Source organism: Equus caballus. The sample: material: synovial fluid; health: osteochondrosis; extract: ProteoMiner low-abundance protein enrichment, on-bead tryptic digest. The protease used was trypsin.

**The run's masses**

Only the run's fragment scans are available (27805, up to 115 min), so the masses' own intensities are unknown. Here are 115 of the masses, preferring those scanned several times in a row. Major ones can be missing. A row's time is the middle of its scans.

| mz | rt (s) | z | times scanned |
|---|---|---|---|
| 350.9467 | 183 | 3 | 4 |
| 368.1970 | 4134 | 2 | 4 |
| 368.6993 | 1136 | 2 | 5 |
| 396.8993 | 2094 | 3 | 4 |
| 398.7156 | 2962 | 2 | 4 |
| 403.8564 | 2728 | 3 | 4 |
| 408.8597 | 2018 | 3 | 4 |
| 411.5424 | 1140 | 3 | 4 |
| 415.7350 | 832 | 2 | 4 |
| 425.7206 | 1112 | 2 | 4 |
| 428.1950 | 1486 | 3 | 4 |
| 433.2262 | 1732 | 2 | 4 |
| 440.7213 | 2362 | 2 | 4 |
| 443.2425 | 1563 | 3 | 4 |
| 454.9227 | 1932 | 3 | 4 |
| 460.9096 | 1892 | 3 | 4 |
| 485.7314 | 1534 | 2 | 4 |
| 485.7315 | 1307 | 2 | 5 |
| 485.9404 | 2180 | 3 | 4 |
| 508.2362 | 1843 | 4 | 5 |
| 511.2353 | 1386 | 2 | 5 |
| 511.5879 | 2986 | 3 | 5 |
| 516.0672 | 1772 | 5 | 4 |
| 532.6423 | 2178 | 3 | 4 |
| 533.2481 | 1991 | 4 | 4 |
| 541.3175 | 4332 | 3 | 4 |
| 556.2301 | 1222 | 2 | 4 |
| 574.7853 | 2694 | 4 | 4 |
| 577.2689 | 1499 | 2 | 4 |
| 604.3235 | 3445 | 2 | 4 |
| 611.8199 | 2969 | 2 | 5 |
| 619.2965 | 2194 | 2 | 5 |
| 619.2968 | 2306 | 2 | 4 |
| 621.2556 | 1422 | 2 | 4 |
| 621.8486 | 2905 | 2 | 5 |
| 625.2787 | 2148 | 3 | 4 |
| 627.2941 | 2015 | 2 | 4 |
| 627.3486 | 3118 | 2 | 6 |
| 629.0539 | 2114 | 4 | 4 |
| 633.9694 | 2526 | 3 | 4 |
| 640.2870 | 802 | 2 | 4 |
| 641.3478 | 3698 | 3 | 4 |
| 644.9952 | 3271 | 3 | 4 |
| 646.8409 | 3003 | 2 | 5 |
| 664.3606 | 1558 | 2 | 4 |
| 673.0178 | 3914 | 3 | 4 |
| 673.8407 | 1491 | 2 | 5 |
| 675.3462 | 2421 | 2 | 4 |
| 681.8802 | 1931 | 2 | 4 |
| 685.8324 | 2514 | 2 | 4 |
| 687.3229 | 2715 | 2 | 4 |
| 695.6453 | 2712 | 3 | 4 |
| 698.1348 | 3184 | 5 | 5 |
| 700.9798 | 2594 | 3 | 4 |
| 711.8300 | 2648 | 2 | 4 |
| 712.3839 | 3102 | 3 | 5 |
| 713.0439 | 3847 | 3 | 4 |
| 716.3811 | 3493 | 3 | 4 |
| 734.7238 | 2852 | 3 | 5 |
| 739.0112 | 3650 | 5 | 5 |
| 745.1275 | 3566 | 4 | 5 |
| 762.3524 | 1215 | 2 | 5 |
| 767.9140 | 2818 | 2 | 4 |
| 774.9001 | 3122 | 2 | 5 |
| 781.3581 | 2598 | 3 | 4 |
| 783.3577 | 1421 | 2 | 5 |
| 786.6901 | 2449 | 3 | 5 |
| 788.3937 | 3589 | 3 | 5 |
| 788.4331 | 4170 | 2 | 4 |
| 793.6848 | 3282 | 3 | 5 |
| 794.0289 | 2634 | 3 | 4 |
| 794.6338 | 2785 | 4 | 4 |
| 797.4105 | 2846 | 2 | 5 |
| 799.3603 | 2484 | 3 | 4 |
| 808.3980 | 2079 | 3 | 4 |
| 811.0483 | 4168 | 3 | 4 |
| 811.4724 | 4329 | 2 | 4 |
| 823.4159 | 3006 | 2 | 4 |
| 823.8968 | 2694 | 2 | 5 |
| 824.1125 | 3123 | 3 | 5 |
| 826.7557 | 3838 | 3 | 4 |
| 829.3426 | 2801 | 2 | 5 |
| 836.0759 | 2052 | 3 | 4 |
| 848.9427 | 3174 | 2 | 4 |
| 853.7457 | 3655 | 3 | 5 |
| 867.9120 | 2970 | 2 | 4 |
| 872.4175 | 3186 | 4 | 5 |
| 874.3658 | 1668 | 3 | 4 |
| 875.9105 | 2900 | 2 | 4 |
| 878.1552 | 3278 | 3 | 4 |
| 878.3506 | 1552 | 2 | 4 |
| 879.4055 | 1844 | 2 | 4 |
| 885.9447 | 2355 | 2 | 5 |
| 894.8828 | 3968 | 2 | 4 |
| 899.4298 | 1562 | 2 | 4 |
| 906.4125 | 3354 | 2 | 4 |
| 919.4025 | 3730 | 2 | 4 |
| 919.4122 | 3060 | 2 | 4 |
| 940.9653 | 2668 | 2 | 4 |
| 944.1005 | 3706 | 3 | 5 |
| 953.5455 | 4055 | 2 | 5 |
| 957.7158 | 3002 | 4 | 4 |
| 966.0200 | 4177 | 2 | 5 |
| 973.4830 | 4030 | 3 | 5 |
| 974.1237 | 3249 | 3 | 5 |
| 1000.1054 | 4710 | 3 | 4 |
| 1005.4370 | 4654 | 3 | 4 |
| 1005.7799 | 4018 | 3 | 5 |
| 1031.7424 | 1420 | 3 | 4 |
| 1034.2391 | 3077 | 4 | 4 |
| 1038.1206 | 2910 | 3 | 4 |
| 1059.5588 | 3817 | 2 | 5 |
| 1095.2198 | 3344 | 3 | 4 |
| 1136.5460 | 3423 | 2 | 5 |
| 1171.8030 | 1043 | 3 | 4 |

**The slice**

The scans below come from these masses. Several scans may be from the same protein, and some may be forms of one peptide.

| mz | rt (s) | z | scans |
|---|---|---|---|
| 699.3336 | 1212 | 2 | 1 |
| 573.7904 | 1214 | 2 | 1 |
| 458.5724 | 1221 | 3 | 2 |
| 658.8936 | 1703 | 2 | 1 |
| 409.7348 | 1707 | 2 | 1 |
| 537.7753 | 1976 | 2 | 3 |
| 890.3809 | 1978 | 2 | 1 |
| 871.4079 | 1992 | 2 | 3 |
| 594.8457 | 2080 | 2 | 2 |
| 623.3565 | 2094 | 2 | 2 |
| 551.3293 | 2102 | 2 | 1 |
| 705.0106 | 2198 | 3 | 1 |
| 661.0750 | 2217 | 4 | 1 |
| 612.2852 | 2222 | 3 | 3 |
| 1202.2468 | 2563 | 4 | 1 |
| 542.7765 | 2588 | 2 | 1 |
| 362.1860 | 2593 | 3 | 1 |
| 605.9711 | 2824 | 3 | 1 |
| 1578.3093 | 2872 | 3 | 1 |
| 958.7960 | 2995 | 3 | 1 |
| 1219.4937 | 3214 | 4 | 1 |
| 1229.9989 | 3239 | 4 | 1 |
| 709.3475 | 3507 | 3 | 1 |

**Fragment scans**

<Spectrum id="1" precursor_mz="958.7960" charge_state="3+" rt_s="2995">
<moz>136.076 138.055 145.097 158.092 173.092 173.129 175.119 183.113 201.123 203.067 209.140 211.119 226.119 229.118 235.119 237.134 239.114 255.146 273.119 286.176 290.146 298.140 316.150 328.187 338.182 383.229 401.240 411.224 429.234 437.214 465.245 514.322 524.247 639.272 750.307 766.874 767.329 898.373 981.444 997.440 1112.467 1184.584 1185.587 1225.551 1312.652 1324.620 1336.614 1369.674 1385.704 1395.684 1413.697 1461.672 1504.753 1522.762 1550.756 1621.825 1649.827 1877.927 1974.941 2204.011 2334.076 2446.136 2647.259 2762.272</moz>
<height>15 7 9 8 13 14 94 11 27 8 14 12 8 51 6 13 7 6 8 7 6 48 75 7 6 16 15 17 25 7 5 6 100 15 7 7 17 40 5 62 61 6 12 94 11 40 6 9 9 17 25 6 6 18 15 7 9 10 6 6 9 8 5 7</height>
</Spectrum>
ID: IDSLLENDRQQTHVLDVMQDSFDR
Estimated confidence: 99%
Protein: Clusterin (CLU, Q29482)
Fragment assignments:
175.119	y1
290.146	y2
437.214	y3
524.247	y4
639.272	y5
767.329	y6
898.373	y7
997.440	y8
1112.467	y9
1225.551	y10
1324.620	y11
1461.672	y12
1974.941	y16
2204.011	y18
2446.136	y20
229.118	b2
316.150	b3
429.234	b4
1184.584	b10
1312.652	b11
1413.697	b12
1550.756	b13
1649.827	b14
1877.927	b16
158.092	y1-NH3
273.119	y2-NH3
750.307	y6-NH3
298.140	b3-H2O
411.224	b4-H2O
1395.684	b12-H2O
766.874	b13-H2O++
201.123	a2
401.240	a4
1385.704	a12
1522.762	a13
1621.825	a14
203.067	internal DS
209.140	internal HV-CO
211.119	internal TH-CO
237.134	internal HV
239.114	internal TH
328.187	internal VLD
338.182	internal THV
465.245	internal HVLD

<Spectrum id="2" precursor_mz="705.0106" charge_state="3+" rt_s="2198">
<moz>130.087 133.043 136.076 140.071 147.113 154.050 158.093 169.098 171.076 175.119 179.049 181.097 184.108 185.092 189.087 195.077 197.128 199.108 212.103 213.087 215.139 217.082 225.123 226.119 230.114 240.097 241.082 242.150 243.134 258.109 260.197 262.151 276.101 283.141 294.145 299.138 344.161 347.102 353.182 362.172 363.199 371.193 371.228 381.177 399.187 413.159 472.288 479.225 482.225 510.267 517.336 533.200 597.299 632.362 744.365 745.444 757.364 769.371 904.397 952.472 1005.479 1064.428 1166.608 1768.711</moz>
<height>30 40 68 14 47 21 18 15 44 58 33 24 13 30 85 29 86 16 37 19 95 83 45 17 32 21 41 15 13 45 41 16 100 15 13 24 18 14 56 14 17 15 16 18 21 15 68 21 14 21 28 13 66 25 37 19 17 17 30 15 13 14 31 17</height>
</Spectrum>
ID: ELQEMSTQGSNYIN(+0.98)KEIK
Estimated confidence: 90%
Protein: Clusterin (CLU, Q29482)
Fragment assignments:
147.113	y1
260.197	y2
517.336	y4
632.362	y5
745.444	y6
1166.608	y10
243.134	b2
371.193	b3
130.087	y1-NH3
371.228	y3-H2O
225.123	b2-H2O
353.182	b3-H2O
482.225	b4-H2O
215.139	a2
136.076	imm. Y

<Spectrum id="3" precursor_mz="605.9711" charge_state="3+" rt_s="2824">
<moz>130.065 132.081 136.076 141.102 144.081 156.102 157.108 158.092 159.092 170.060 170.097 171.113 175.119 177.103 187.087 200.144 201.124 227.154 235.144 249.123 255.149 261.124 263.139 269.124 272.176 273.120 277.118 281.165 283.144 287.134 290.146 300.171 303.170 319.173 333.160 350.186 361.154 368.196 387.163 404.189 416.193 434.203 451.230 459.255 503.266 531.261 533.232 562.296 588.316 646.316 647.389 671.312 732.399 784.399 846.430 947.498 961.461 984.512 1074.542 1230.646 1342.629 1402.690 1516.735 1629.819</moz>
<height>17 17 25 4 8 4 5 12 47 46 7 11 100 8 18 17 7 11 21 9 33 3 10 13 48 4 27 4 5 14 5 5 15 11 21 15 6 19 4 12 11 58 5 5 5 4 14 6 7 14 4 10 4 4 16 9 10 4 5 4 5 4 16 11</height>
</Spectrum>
ID: WINGDRIDSLLENDR
Estimated confidence: 99%
Protein: Clusterin (CLU, Q29482)
Fragment assignments:
175.119	y1
290.146	y2
404.189	y3
533.232	y4
646.316	y5
846.430	y7
961.461	y8
1074.542	y9
1230.646	y10
1402.690	y12
1516.735	y13
1629.819	y14
300.171	b2
157.108	y1-H2O
158.092	y1-NH3
273.120	y2-NH3
387.163	y3-NH3
272.176	a2
159.092	imm. W

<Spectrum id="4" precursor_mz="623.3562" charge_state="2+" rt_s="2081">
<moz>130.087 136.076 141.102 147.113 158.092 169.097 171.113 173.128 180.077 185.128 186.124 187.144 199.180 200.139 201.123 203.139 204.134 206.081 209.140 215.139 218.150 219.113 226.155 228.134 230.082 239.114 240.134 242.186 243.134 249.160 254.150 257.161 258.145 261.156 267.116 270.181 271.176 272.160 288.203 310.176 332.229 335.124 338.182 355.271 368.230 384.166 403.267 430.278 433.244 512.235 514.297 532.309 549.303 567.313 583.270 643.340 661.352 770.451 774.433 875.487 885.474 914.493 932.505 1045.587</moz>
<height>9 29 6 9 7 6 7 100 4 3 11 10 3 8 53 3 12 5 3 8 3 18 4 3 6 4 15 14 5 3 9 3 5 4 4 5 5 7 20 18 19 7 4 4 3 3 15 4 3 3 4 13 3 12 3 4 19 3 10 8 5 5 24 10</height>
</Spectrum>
ID: SLLGTLEEAK(+57.02)K
Estimated confidence: 65%
Lower-ranked matches: SLLGTLEEAKK(+57.02), 10%
The doubt is over which residue is modified.
Protein: Clusterin (CLU, Q29482), if the peptide is right
Fragment assignments (top candidate):
147.113	y1
332.229	y2
403.267	y3
532.309	y4
661.352	y5
774.433	y6
875.487	y7
932.505	y8
1045.587	y9
201.123	b2
130.087	y1-NH3
514.297	y4-H2O
643.340	y5-H2O
173.128	a2
171.113	internal LG
187.144	internal TL-CO
215.139	internal TL
243.134	internal LE
254.150	internal LGT-H2O
257.161	internal AK(+57.02)
272.160	internal LGT

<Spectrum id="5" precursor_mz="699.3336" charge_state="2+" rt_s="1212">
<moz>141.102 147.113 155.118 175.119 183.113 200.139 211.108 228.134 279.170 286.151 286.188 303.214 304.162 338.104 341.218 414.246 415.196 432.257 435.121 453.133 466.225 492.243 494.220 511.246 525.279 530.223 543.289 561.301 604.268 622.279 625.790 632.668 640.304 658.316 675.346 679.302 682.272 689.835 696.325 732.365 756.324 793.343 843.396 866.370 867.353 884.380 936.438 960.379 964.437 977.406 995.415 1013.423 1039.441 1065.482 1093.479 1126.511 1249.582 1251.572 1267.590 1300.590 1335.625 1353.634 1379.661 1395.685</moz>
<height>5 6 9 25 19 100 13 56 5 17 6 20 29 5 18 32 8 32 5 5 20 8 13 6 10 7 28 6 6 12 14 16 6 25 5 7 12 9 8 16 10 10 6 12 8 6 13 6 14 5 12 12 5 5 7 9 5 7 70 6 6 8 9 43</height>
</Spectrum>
ID: NLIEQTNEERK with an aluminium ion in place of three protons (+23.958 Da) (unlocalised)
Estimated confidence: 90%
Protein: Clusterin (CLU, Q29482)
Fragment assignments:
147.113	y1
303.214	y2
432.257	y3
561.301	y4
675.346	y5
228.134	b2
341.218	b3
494.220	b4
622.279	b5
286.188	y2-NH3
414.246	y3-H2O
543.289	y4-H2O
658.316	y5-NH3
1039.441	y8-H2O
211.108	b2-NH3
604.268	b5-H2O
200.139	a2
466.225	a4
286.151	internal ER
415.196	internal EER

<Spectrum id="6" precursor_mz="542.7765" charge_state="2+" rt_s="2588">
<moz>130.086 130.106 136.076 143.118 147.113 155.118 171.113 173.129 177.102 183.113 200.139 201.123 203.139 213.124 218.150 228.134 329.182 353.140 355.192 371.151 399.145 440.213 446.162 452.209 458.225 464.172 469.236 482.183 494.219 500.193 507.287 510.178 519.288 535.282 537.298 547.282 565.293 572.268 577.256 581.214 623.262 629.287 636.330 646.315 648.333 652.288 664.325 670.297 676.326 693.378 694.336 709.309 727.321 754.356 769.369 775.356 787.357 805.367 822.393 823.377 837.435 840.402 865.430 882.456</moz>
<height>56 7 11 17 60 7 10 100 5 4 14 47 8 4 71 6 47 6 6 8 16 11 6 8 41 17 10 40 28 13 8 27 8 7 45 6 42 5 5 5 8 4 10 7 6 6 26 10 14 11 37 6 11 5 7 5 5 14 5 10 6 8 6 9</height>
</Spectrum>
ID: SLLGTLEEAK plus an aluminium ion in place of three protons (+23.958 Da), site not determined
Estimated confidence: 90%
Protein: Clusterin (CLU, Q29482)
Fragment assignments:
147.113	y1
218.150	y2
371.151	y3
500.193	y4
201.123	b2
130.086	y1-NH3
200.139	y2-H2O
353.140	y3-H2O
482.183	y4-H2O
183.113	b2-H2O
173.129	a2

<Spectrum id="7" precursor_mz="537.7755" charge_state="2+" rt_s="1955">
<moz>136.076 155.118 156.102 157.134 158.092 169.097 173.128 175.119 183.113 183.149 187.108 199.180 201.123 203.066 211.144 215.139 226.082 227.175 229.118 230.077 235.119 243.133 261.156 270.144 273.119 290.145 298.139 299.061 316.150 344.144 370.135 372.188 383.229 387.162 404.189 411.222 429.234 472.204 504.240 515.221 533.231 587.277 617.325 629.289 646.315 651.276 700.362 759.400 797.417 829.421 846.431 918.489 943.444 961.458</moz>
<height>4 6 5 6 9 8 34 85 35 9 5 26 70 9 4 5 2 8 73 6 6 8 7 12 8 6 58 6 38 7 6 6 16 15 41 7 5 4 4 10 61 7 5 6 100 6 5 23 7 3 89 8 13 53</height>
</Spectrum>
Relative to scan 3, the neutral mass is about 741.36 Da lighter. The peaks in common include scan 3's y1, y2, y3, y4, y5, y7 and y8.
ID: IDSLLENDR
Estimated confidence: 99%
Protein: Clusterin (CLU, Q29482)
Fragment assignments:
175.119	y1
290.145	y2
404.189	y3
533.231	y4
646.315	y5
759.400	y6
846.431	y7
961.458	y8
229.118	b2
316.150	b3
429.234	b4
158.092	y1-NH3
273.119	y2-NH3
387.162	y3-NH3
515.221	y4-H2O
629.289	y5-NH3
943.444	y8-H2O
298.139	b3-H2O
411.222	b4-H2O
201.123	a2
199.180	internal LL-CO
203.066	internal DS
215.139	internal LE-CO
227.175	internal LL
230.077	internal ND
243.133	internal LE
472.204	internal LEND

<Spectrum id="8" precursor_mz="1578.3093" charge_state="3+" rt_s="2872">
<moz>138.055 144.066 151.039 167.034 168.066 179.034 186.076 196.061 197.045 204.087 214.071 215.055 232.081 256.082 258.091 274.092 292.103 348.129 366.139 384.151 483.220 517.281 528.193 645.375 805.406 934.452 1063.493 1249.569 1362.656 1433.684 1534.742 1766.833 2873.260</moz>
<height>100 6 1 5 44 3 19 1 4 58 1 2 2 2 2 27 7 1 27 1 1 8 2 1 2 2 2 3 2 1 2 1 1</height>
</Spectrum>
ID: unidentified

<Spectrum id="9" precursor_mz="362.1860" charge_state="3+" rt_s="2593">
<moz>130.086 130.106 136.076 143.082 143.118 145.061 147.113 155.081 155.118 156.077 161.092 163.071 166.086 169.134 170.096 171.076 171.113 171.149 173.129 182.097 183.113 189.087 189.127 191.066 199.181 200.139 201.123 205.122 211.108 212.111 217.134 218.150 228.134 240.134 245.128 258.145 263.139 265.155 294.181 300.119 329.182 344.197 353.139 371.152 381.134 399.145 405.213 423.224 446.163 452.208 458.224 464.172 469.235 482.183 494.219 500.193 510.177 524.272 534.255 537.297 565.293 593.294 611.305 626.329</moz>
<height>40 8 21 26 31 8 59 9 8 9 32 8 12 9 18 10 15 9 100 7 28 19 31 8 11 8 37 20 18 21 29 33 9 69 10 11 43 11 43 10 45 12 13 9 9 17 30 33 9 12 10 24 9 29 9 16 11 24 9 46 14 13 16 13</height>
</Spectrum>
Same neutral mass as scan 6, in a different charge state and at about the same time. Shared peaks include scan 6's b2, y1, y2, y3 and y4.
ID: SLLGTLEEAK with an aluminium ion in place of three protons (+23.958 Da); the site is not settled
Estimated confidence: 90%
Protein: Clusterin (CLU, Q29482)
Fragment assignments:
147.113	y1
218.150	y2
371.152	y3
500.193	y4
201.123	b2
130.086	y1-NH3
200.139	y2-H2O
353.139	y3-H2O
482.183	y4-H2O
183.113	b2-H2O
173.129	a2

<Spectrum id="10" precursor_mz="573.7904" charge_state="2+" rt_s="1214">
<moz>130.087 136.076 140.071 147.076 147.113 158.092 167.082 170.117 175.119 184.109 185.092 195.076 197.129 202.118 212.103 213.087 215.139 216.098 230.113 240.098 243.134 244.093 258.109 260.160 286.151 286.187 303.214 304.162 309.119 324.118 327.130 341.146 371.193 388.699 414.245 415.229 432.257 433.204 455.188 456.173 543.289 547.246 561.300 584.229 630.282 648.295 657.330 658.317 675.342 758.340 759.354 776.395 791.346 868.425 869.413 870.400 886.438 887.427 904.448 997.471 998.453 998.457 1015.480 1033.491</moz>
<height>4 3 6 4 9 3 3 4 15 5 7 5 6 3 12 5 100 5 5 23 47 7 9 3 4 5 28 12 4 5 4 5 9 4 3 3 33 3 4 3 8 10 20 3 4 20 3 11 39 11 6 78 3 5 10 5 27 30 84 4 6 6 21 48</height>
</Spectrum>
Compared with scan 5, the neutral mass is about 251.09 Da lighter. Recurring here: scan 5's y1, y2, y3, y4 and y5. Moved by the same mass: that scan's b4 to 243.134 (b2 here), b5 to 371.193 (b3 here).
ID: IEQTNEERK
Estimated confidence: 99%
Protein: Clusterin (CLU, Q29482)
Fragment assignments:
147.113	y1
303.214	y2
432.257	y3
561.300	y4
675.342	y5
776.395	y6
388.699	y6++
904.448	y7
1033.491	y8
243.134	b2
371.193	b3
130.087	y1-NH3
286.187	y2-NH3
414.245	y3-H2O
415.229	y3-NH3
543.289	y4-H2O
657.330	y5-H2O
658.317	y5-NH3
886.438	y7-H2O
887.427	y7-NH3
1015.480	y8-H2O
215.139	a2
202.118	internal QT-CO
212.103	internal QT-H2O
216.098	internal TN
230.113	internal QT
240.098	internal EQ-H2O
244.093	internal NE
258.109	internal EQ
286.151	internal ER

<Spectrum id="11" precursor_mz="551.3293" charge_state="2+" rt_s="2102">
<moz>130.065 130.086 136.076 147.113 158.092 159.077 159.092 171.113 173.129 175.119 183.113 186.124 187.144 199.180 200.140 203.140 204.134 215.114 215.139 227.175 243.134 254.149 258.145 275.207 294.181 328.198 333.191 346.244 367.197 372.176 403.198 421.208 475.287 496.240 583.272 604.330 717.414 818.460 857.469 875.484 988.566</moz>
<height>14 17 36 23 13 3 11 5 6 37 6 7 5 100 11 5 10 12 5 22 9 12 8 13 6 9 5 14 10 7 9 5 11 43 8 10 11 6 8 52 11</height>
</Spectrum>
ID: LLGTLEEAKK
Estimated confidence: 99%
Protein: Clusterin (CLU, Q29482)
Fragment assignments:
147.113	y1
275.207	y2
346.244	y3
475.287	y4
604.330	y5
717.414	y6
818.460	y7
875.484	y8
988.566	y9
227.175	b2
130.086	y1-NH3
857.469	y8-H2O
199.180	a2
159.077	internal GT
171.113	internal LG
187.144	internal TL-CO
200.140	internal AK
215.139	internal TL
243.134	internal LE
372.176	internal LEE

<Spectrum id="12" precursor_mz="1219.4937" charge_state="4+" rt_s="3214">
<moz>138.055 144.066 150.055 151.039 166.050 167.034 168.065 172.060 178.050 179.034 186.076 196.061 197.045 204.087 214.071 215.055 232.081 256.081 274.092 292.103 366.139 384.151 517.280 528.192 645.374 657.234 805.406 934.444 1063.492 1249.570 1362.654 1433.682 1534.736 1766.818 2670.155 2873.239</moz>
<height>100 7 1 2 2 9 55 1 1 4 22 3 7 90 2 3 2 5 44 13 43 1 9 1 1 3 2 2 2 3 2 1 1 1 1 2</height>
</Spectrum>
ID: ESQGVC(+57.02)N(+2204.77)ETMTALWEEC(+57.02)KPC(+57.02)LK
Estimated confidence: 90%
Protein: Clusterin (CLU, Q29482)
Fragment assignments:
517.280	y4
645.374	y5
805.406	y6
934.444	y7
1063.492	y8
1249.570	y9
1362.654	y10
1433.682	y11
1534.736	y12
1766.818	y14
384.151	b4-H2O
138.055	HexNAc fragment oxonium
144.066	HexNAc fragment oxonium
168.065	HexNAc-2H2O oxonium
186.076	HexNAc-H2O oxonium
204.087	HexNAc oxonium
274.092	NeuAc-H2O oxonium
292.103	NeuAc oxonium
366.139	HexHexNAc oxonium
528.192	Hex2HexNAc oxonium
657.234	HexHexNAcNeuAc oxonium
2670.155	Y0
2873.239	Y1

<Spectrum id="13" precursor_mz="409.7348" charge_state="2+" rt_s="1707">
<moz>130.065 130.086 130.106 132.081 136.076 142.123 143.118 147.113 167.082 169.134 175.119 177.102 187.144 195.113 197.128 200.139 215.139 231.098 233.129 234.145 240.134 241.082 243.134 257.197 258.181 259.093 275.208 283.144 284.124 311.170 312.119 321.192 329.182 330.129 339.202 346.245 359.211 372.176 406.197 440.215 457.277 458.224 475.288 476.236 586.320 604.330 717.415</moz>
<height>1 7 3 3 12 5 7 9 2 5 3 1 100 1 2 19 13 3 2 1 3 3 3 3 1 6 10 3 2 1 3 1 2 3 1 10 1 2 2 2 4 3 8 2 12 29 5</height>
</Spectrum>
Relative to scan 11, this peptide measures about 283.19 Da lighter. Shared peaks include scan 11's y1, y2, y3, y4, y5 and y6.
ID: TLEEAKK
Estimated confidence: 99%
Protein: Clusterin (CLU, Q29482)
Fragment assignments:
147.113	y1
275.208	y2
346.245	y3
475.288	y4
604.330	y5
717.415	y6
359.211	y6++
215.139	b2
130.086	y1-NH3
257.197	y2-H2O
258.181	y2-NH3
457.277	y4-H2O
586.320	y5-H2O
197.128	b2-H2O
187.144	a2
200.139	internal AK
231.098	internal EE-CO
241.082	internal EE-H2O
243.134	internal LE
259.093	internal EE
311.170	internal EAK-H2O
312.119	internal EEA-H2O
329.182	internal EAK
330.129	internal EEA
372.176	internal LEE
458.224	internal EEAK

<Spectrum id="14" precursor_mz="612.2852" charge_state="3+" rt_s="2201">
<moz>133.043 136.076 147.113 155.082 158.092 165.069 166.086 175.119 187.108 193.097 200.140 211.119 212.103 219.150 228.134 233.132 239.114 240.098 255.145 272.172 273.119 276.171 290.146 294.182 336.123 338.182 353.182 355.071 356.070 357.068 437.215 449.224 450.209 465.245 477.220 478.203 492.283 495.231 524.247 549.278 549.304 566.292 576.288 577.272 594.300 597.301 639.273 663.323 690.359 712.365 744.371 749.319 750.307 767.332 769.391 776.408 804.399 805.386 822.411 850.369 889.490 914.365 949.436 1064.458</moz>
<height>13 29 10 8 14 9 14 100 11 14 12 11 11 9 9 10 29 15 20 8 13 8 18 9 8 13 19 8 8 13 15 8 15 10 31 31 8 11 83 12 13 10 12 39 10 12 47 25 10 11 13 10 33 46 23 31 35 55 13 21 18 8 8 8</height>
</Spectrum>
Compared with scan 1, the neutral mass is about 1039.53 Da lighter. Shared peaks include that scan's y1, y2, y3, y4, y5 and y6.
ID: QQTHVLDVM(+15.99)QDSFDR
Estimated confidence: 99%
Protein: Clusterin (CLU, Q29482)
Fragment assignments:
175.119	y1
290.146	y2
437.215	y3
524.247	y4
639.273	y5
767.332	y6
914.365	y7
495.231	b4
594.300	b5
822.411	b7
158.092	y1-NH3
273.119	y2-NH3
749.319	y6-H2O
750.307	y6-NH3
850.369	y7-CH4SO
949.436	y8-CH4SO
239.114	b2-H2O
240.098	b2-NH3
477.220	b4-H2O
478.203	b4-NH3
576.288	b5-H2O
577.272	b5-NH3
690.359	b6-NH3
804.399	b7-H2O
805.386	b7-NH3
338.182	internal THV
465.245	internal HVLD

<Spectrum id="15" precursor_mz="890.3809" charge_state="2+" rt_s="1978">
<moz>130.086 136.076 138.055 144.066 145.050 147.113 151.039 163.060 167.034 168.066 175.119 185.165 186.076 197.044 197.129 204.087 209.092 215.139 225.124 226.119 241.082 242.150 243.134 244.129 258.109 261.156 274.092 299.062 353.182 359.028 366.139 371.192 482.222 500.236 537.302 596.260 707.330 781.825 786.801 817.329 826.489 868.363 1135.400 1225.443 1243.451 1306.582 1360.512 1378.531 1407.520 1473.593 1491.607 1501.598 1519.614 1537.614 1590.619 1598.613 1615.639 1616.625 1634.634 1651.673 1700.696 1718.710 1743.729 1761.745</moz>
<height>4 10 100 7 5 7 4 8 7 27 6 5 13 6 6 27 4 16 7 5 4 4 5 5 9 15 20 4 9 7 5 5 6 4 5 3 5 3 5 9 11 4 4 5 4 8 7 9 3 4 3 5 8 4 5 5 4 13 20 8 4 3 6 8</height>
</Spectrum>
ID: ELQEMSTQGSNYINK plus a calcium ion in place of two protons (+37.947 Da), site not determined
Estimated confidence: 40%
Protein: Clusterin (CLU, Q29482), if the peptide is right
Fragment assignments:
147.113	y1
261.156	y2
537.302	y4
1537.614	y13
243.134	b2
371.192	b3
1243.451	b11
1519.614	b13
130.086	y1-NH3
244.129	y2-NH3
225.124	b2-H2O
353.182	b3-H2O
1225.443	b11-H2O
1501.598	b13-H2O
1615.639	b14-H2O
1616.625	b14-NH3
215.139	a2
1491.607	a13
136.076	imm. Y

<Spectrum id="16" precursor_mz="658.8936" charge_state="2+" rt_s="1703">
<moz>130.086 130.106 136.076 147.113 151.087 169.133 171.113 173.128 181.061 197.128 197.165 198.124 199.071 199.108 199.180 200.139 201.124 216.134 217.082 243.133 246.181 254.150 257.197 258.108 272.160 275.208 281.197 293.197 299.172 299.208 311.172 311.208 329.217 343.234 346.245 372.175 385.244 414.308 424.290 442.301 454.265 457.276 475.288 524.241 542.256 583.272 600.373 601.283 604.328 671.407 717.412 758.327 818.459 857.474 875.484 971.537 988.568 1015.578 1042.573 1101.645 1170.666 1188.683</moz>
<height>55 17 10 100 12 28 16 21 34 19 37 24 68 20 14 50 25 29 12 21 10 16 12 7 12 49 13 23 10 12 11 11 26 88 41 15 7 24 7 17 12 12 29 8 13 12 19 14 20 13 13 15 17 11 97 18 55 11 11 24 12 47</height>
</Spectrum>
Relative to scan 11, this peptide measures about 215.13 Da heavier. The peaks in common include that scan's y2, y3, y4, y5, y6, y7, y8 and y9. Moved by the same mass: scan 11's b2 to 442.301 (b4 here).
ID: KSLLGTLEEAKK
Estimated confidence: 99%
Protein: Clusterin (CLU, Q29482)
Fragment assignments:
147.113	y1
275.208	y2
346.245	y3
475.288	y4
604.328	y5
717.412	y6
818.459	y7
875.484	y8
988.568	y9
1101.645	y10
1188.683	y11
216.134	b2
329.217	b3
442.301	b4
600.373	b6
971.537	b9
1042.573	b10
1170.666	b11
130.086	y1-NH3
257.197	y2-H2O
457.276	y4-H2O
857.474	y8-H2O
198.124	b2-H2O
199.108	b2-NH3
311.208	b3-H2O
424.290	b4-H2O
414.308	a4
171.113	internal LG
173.128	internal SL-CO
200.139	internal AK
201.124	internal SL
243.133	internal LE
254.150	internal LGT-H2O
272.160	internal LGT
372.175	internal LEE
385.244	internal LLGT

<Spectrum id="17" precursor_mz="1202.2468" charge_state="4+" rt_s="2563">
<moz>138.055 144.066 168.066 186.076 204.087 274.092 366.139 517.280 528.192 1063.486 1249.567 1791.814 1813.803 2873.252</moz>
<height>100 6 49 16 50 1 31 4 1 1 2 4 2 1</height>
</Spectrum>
ID: no confident match

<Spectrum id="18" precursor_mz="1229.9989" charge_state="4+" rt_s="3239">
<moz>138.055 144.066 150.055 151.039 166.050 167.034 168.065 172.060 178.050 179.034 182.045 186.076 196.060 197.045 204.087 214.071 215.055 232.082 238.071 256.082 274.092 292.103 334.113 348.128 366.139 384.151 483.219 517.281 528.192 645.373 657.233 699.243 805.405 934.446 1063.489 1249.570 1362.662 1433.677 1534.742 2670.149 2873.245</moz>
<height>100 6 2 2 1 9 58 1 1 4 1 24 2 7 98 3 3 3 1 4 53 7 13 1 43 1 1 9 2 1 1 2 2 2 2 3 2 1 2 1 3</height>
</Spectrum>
ID: ESQGVC(+57.02)N(+2245.80)ETMTALWEEC(+57.02)KPC(+57.02)LK at M+1
Estimated confidence: 90%
Protein: Clusterin (CLU, Q29482)
Fragment assignments:
517.281	y4
645.373	y5
805.405	y6
934.446	y7
1063.489	y8
1249.570	y9
1362.662	y10
1433.677	y11
1534.742	y12
384.151	b4-H2O
483.219	b5-H2O
138.055	HexNAc fragment oxonium
144.066	HexNAc fragment oxonium
168.065	HexNAc-2H2O oxonium
186.076	HexNAc-H2O oxonium
204.087	HexNAc oxonium
274.092	NeuAc-H2O oxonium
292.103	NeuAc oxonium
366.139	HexHexNAc oxonium
528.192	Hex2HexNAc oxonium
657.233	HexHexNAcNeuAc oxonium
2670.149	Y0
2873.245	Y1

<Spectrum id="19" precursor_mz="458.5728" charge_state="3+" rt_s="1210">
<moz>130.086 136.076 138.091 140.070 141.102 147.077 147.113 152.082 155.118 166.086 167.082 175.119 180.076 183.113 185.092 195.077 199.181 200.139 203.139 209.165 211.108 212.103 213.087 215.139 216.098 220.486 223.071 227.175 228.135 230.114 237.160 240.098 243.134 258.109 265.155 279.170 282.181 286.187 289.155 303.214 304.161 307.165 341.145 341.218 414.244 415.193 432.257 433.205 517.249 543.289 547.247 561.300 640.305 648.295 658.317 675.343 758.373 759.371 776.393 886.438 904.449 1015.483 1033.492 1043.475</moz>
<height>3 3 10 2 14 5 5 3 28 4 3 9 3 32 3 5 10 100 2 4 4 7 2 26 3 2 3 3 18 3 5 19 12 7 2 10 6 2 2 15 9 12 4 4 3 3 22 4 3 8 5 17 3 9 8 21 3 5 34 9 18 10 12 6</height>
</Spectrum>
Compared with scan 5, this peptide measures about 23.96 Da lighter. Recurring here: scan 5's b2, b3, y1, y2, y3, y4 and y5.
ID: NLIEQTNEERK
Estimated confidence: 99%
Protein: Clusterin (CLU, Q29482)
Fragment assignments:
147.113	y1
303.214	y2
432.257	y3
561.300	y4
675.343	y5
776.393	y6
904.449	y7
1033.492	y8
517.249	y8++
228.135	b2
341.218	b3
130.086	y1-NH3
286.187	y2-NH3
414.244	y3-H2O
543.289	y4-H2O
658.317	y5-NH3
758.373	y6-H2O
759.371	y6-NH3
886.438	y7-H2O
1015.483	y8-H2O
211.108	b2-NH3
200.139	a2
199.181	internal LI-CO
212.103	internal QT-H2O
215.139	internal IE-CO
216.098	internal TN
227.175	internal LI
230.114	internal QT
240.098	internal EQ-H2O
243.134	internal IE
258.109	internal EQ
415.193	internal EER

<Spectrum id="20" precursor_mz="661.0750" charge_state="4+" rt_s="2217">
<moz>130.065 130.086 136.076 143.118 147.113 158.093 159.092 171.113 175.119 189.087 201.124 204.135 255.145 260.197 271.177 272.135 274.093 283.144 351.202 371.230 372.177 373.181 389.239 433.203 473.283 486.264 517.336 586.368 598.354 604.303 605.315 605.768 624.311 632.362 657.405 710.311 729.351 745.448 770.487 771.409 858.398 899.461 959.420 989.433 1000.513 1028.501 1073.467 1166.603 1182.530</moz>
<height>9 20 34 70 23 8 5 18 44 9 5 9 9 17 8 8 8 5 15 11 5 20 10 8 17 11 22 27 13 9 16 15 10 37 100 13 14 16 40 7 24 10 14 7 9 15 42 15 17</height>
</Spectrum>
Relative to scan 2, this peptide measures about 528.26 Da heavier. Recurring here: that scan's y1, y2, y4, y5, y6 and y10. Shifted by that mass: that scan's b3 to 899.461 (b8 here).
ID: AVSDRELQEMSTQGSNYIN(+0.98)KEIK
Estimated confidence: 98%
Protein: Clusterin (CLU, Q29482)
Fragment assignments:
147.113	y1
260.197	y2
389.239	y3
517.336	y4
632.362	y5
745.448	y6
1166.603	y10
171.113	b2
899.461	b8
1028.501	b9
130.086	y1-NH3
371.230	y3-H2O
143.118	a2
1000.513	a9
189.087	internal ST
272.135	internal DR
136.076	imm. Y

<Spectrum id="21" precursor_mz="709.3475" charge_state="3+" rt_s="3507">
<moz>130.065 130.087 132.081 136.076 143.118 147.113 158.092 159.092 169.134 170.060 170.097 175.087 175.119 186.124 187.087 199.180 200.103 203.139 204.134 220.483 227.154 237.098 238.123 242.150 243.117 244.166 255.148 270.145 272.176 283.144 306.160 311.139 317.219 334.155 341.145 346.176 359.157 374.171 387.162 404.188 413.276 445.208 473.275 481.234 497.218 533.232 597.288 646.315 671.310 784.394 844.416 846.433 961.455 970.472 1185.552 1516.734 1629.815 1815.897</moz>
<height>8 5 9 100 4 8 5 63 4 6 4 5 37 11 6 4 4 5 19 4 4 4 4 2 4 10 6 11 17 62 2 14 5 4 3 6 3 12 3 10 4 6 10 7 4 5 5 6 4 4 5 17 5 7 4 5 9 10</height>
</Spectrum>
Compared with scan 3, the neutral mass is about 310.13 Da heavier. Shared peaks include scan 3's y1, y3, y4, y5, y7, y8, y13 and y14.
ID: YFWINGDRIDSLLENDR
Estimated confidence: 99%
Protein: Clusterin (CLU, Q29482)
Fragment assignments:
175.119	y1
404.188	y3
533.232	y4
646.315	y5
846.433	y7
961.455	y8
481.234	y8++
1516.734	y13
1629.815	y14
1815.897	y15
311.139	b2
497.218	b3
158.092	y1-NH3
387.162	y3-NH3
283.144	a2
306.160	internal FW-CO
334.155	internal FW
136.076	imm. Y
159.092	imm. W

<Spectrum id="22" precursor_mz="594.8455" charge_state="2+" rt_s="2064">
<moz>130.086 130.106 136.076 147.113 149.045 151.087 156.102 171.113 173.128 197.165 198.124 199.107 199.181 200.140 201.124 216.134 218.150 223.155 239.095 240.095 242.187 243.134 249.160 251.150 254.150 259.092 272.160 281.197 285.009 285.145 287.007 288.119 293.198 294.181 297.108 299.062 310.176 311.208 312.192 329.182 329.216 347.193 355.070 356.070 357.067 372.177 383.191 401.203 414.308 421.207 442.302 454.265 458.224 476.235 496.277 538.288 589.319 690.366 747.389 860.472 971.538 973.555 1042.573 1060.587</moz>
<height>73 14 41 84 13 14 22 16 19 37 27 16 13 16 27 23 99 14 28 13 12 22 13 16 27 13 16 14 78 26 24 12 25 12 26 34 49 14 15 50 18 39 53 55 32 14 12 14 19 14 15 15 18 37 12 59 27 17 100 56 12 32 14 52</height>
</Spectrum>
Relative to scan 16, the neutral mass is about 128.10 Da lighter. Shared peaks include scan 16's b2, b3, b4, b9, b10 and y1. Shifted by that mass: scan 16's y3 to 218.150 (y2 here), y4 to 347.193 (y3 here), y5 to 476.235 (y4 here), y6 to 589.319 (y5 here), y7 to 690.366 (y6 here).
ID: KSLLGTLEEAK
Estimated confidence: 99%
Protein: Clusterin (CLU, Q29482)
Fragment assignments:
147.113	y1
218.150	y2
347.193	y3
476.235	y4
589.319	y5
690.366	y6
747.389	y7
860.472	y8
973.555	y9
1060.587	y10
216.134	b2
329.216	b3
442.302	b4
971.538	b9
1042.573	b10
130.086	y1-NH3
200.140	y2-H2O
201.124	y2-NH3
329.182	y3-H2O
458.224	y4-H2O
198.124	b2-H2O
199.107	b2-NH3
311.208	b3-H2O
312.192	b3-NH3
414.308	a4
171.113	internal LG
243.134	internal LE
254.150	internal LGT-H2O
259.092	internal EE
272.160	internal LGT
372.177	internal LEE
401.203	internal GTLE

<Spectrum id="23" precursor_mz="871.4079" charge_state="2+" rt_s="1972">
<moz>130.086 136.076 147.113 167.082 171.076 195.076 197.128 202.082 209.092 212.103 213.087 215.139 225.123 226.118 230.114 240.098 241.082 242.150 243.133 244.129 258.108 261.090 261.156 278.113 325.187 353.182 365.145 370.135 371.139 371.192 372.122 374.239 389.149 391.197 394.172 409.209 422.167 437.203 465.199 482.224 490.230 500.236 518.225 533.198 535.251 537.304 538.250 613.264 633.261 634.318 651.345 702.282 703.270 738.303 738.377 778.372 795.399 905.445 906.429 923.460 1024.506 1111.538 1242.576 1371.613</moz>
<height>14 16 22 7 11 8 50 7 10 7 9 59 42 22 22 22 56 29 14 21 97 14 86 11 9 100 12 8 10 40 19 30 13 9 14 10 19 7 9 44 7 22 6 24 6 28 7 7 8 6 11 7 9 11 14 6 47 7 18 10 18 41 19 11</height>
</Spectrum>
Relative to scan 2, this peptide measures about 371.21 Da lighter. The peaks in common include that scan's b2, b3 and y1. Moved by the same mass: that scan's y5 to 261.156 (y2 here), y6 to 374.239 (y3 here), y10 to 795.399 (y7 here).
ID: ELQEMSTQGSNYINK
Estimated confidence: 99%
Protein: Clusterin (CLU, Q29482)
Fragment assignments:
147.113	y1
261.156	y2
374.239	y3
537.304	y4
651.345	y5
738.377	y6
795.399	y7
923.460	y8
1024.506	y9
1111.538	y10
1242.576	y11
1371.613	y12
243.133	b2
371.192	b3
500.236	b4
130.086	y1-NH3
244.129	y2-NH3
634.318	y5-NH3
778.372	y7-NH3
905.445	y8-H2O
906.429	y8-NH3
225.123	b2-H2O
353.182	b3-H2O
482.224	b4-H2O
613.264	b5-H2O
215.139	a2
202.082	internal SN
212.103	internal TQ-H2O
230.114	internal TQ
240.098	internal QE-H2O
242.150	internal LQ
258.108	internal QE
261.090	internal EM
278.113	internal NY
365.145	internal SNY
371.139	internal QEM-H2O
389.149	internal QEM
391.197	internal NYI
422.167	internal GSNY
136.076	imm. Y

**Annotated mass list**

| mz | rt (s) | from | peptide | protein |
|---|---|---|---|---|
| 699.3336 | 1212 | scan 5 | NLIEQTNEERK plus an aluminium ion in place of three protons (+23.958 Da), site not determined | CLU |
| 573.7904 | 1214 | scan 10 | IEQTNEERK | CLU |
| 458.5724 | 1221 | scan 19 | NLIEQTNEERK | CLU |
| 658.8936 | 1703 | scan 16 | KSLLGTLEEAKK | CLU |
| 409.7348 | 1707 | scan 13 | TLEEAKK | CLU |
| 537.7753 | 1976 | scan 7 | IDSLLENDR | CLU |
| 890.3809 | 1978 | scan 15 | ELQEMSTQGSNYINK with a calcium ion in place of two protons (+37.947 Da); the site is not settled (only a guess) | CLU, if the peptide is right |
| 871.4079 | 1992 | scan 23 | ELQEMSTQGSNYINK | CLU |
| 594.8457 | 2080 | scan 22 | KSLLGTLEEAK | CLU |
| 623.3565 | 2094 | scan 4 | SLLGTLEEAK(+57.02)K (uncertain) | CLU, if the peptide is right |
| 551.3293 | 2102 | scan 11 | LLGTLEEAKK | CLU |
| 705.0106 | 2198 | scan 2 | ELQEMSTQGSNYIN(+0.98)KEIK | CLU |
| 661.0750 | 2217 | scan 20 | AVSDRELQEMSTQGSNYIN(+0.98)KEIK | CLU |
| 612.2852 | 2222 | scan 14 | QQTHVLDVM(+15.99)QDSFDR | CLU |
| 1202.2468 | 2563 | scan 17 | unlabelled | - |
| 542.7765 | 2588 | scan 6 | SLLGTLEEAK and an aluminium ion in place of three protons (+23.958 Da), position not fixed by the fragments | CLU |
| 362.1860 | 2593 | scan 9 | SLLGTLEEAK, carrying an aluminium ion in place of three protons (+23.958 Da) at an undetermined site | CLU |
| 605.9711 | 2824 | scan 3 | WINGDRIDSLLENDR | CLU |
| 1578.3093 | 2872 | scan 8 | unlabelled | - |
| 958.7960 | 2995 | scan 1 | IDSLLENDRQQTHVLDVMQDSFDR | CLU |
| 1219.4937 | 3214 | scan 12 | ESQGVC(+57.02)N(+2204.77)ETMTALWEEC(+57.02)KPC(+57.02)LK | CLU |
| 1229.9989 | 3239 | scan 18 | ESQGVC(+57.02)N(+2245.80)ETMTALWEEC(+57.02)KPC(+57.02)LK at M+1 | CLU |
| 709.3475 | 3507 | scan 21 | YFWINGDRIDSLLENDR | CLU |

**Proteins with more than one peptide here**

- Scans 1, 2, 3, 5, 6, 7, 9, 10, 11, 12, 13, 14, 16, 18, 19, 20, 21, 22 and 23: 16 peptides of Clusterin (CLU, Q29482). These scans cover residues 24-46, 57-78, 96-117 and 150-181 of its 449 residues. Scans 4 and 15 may belong here too.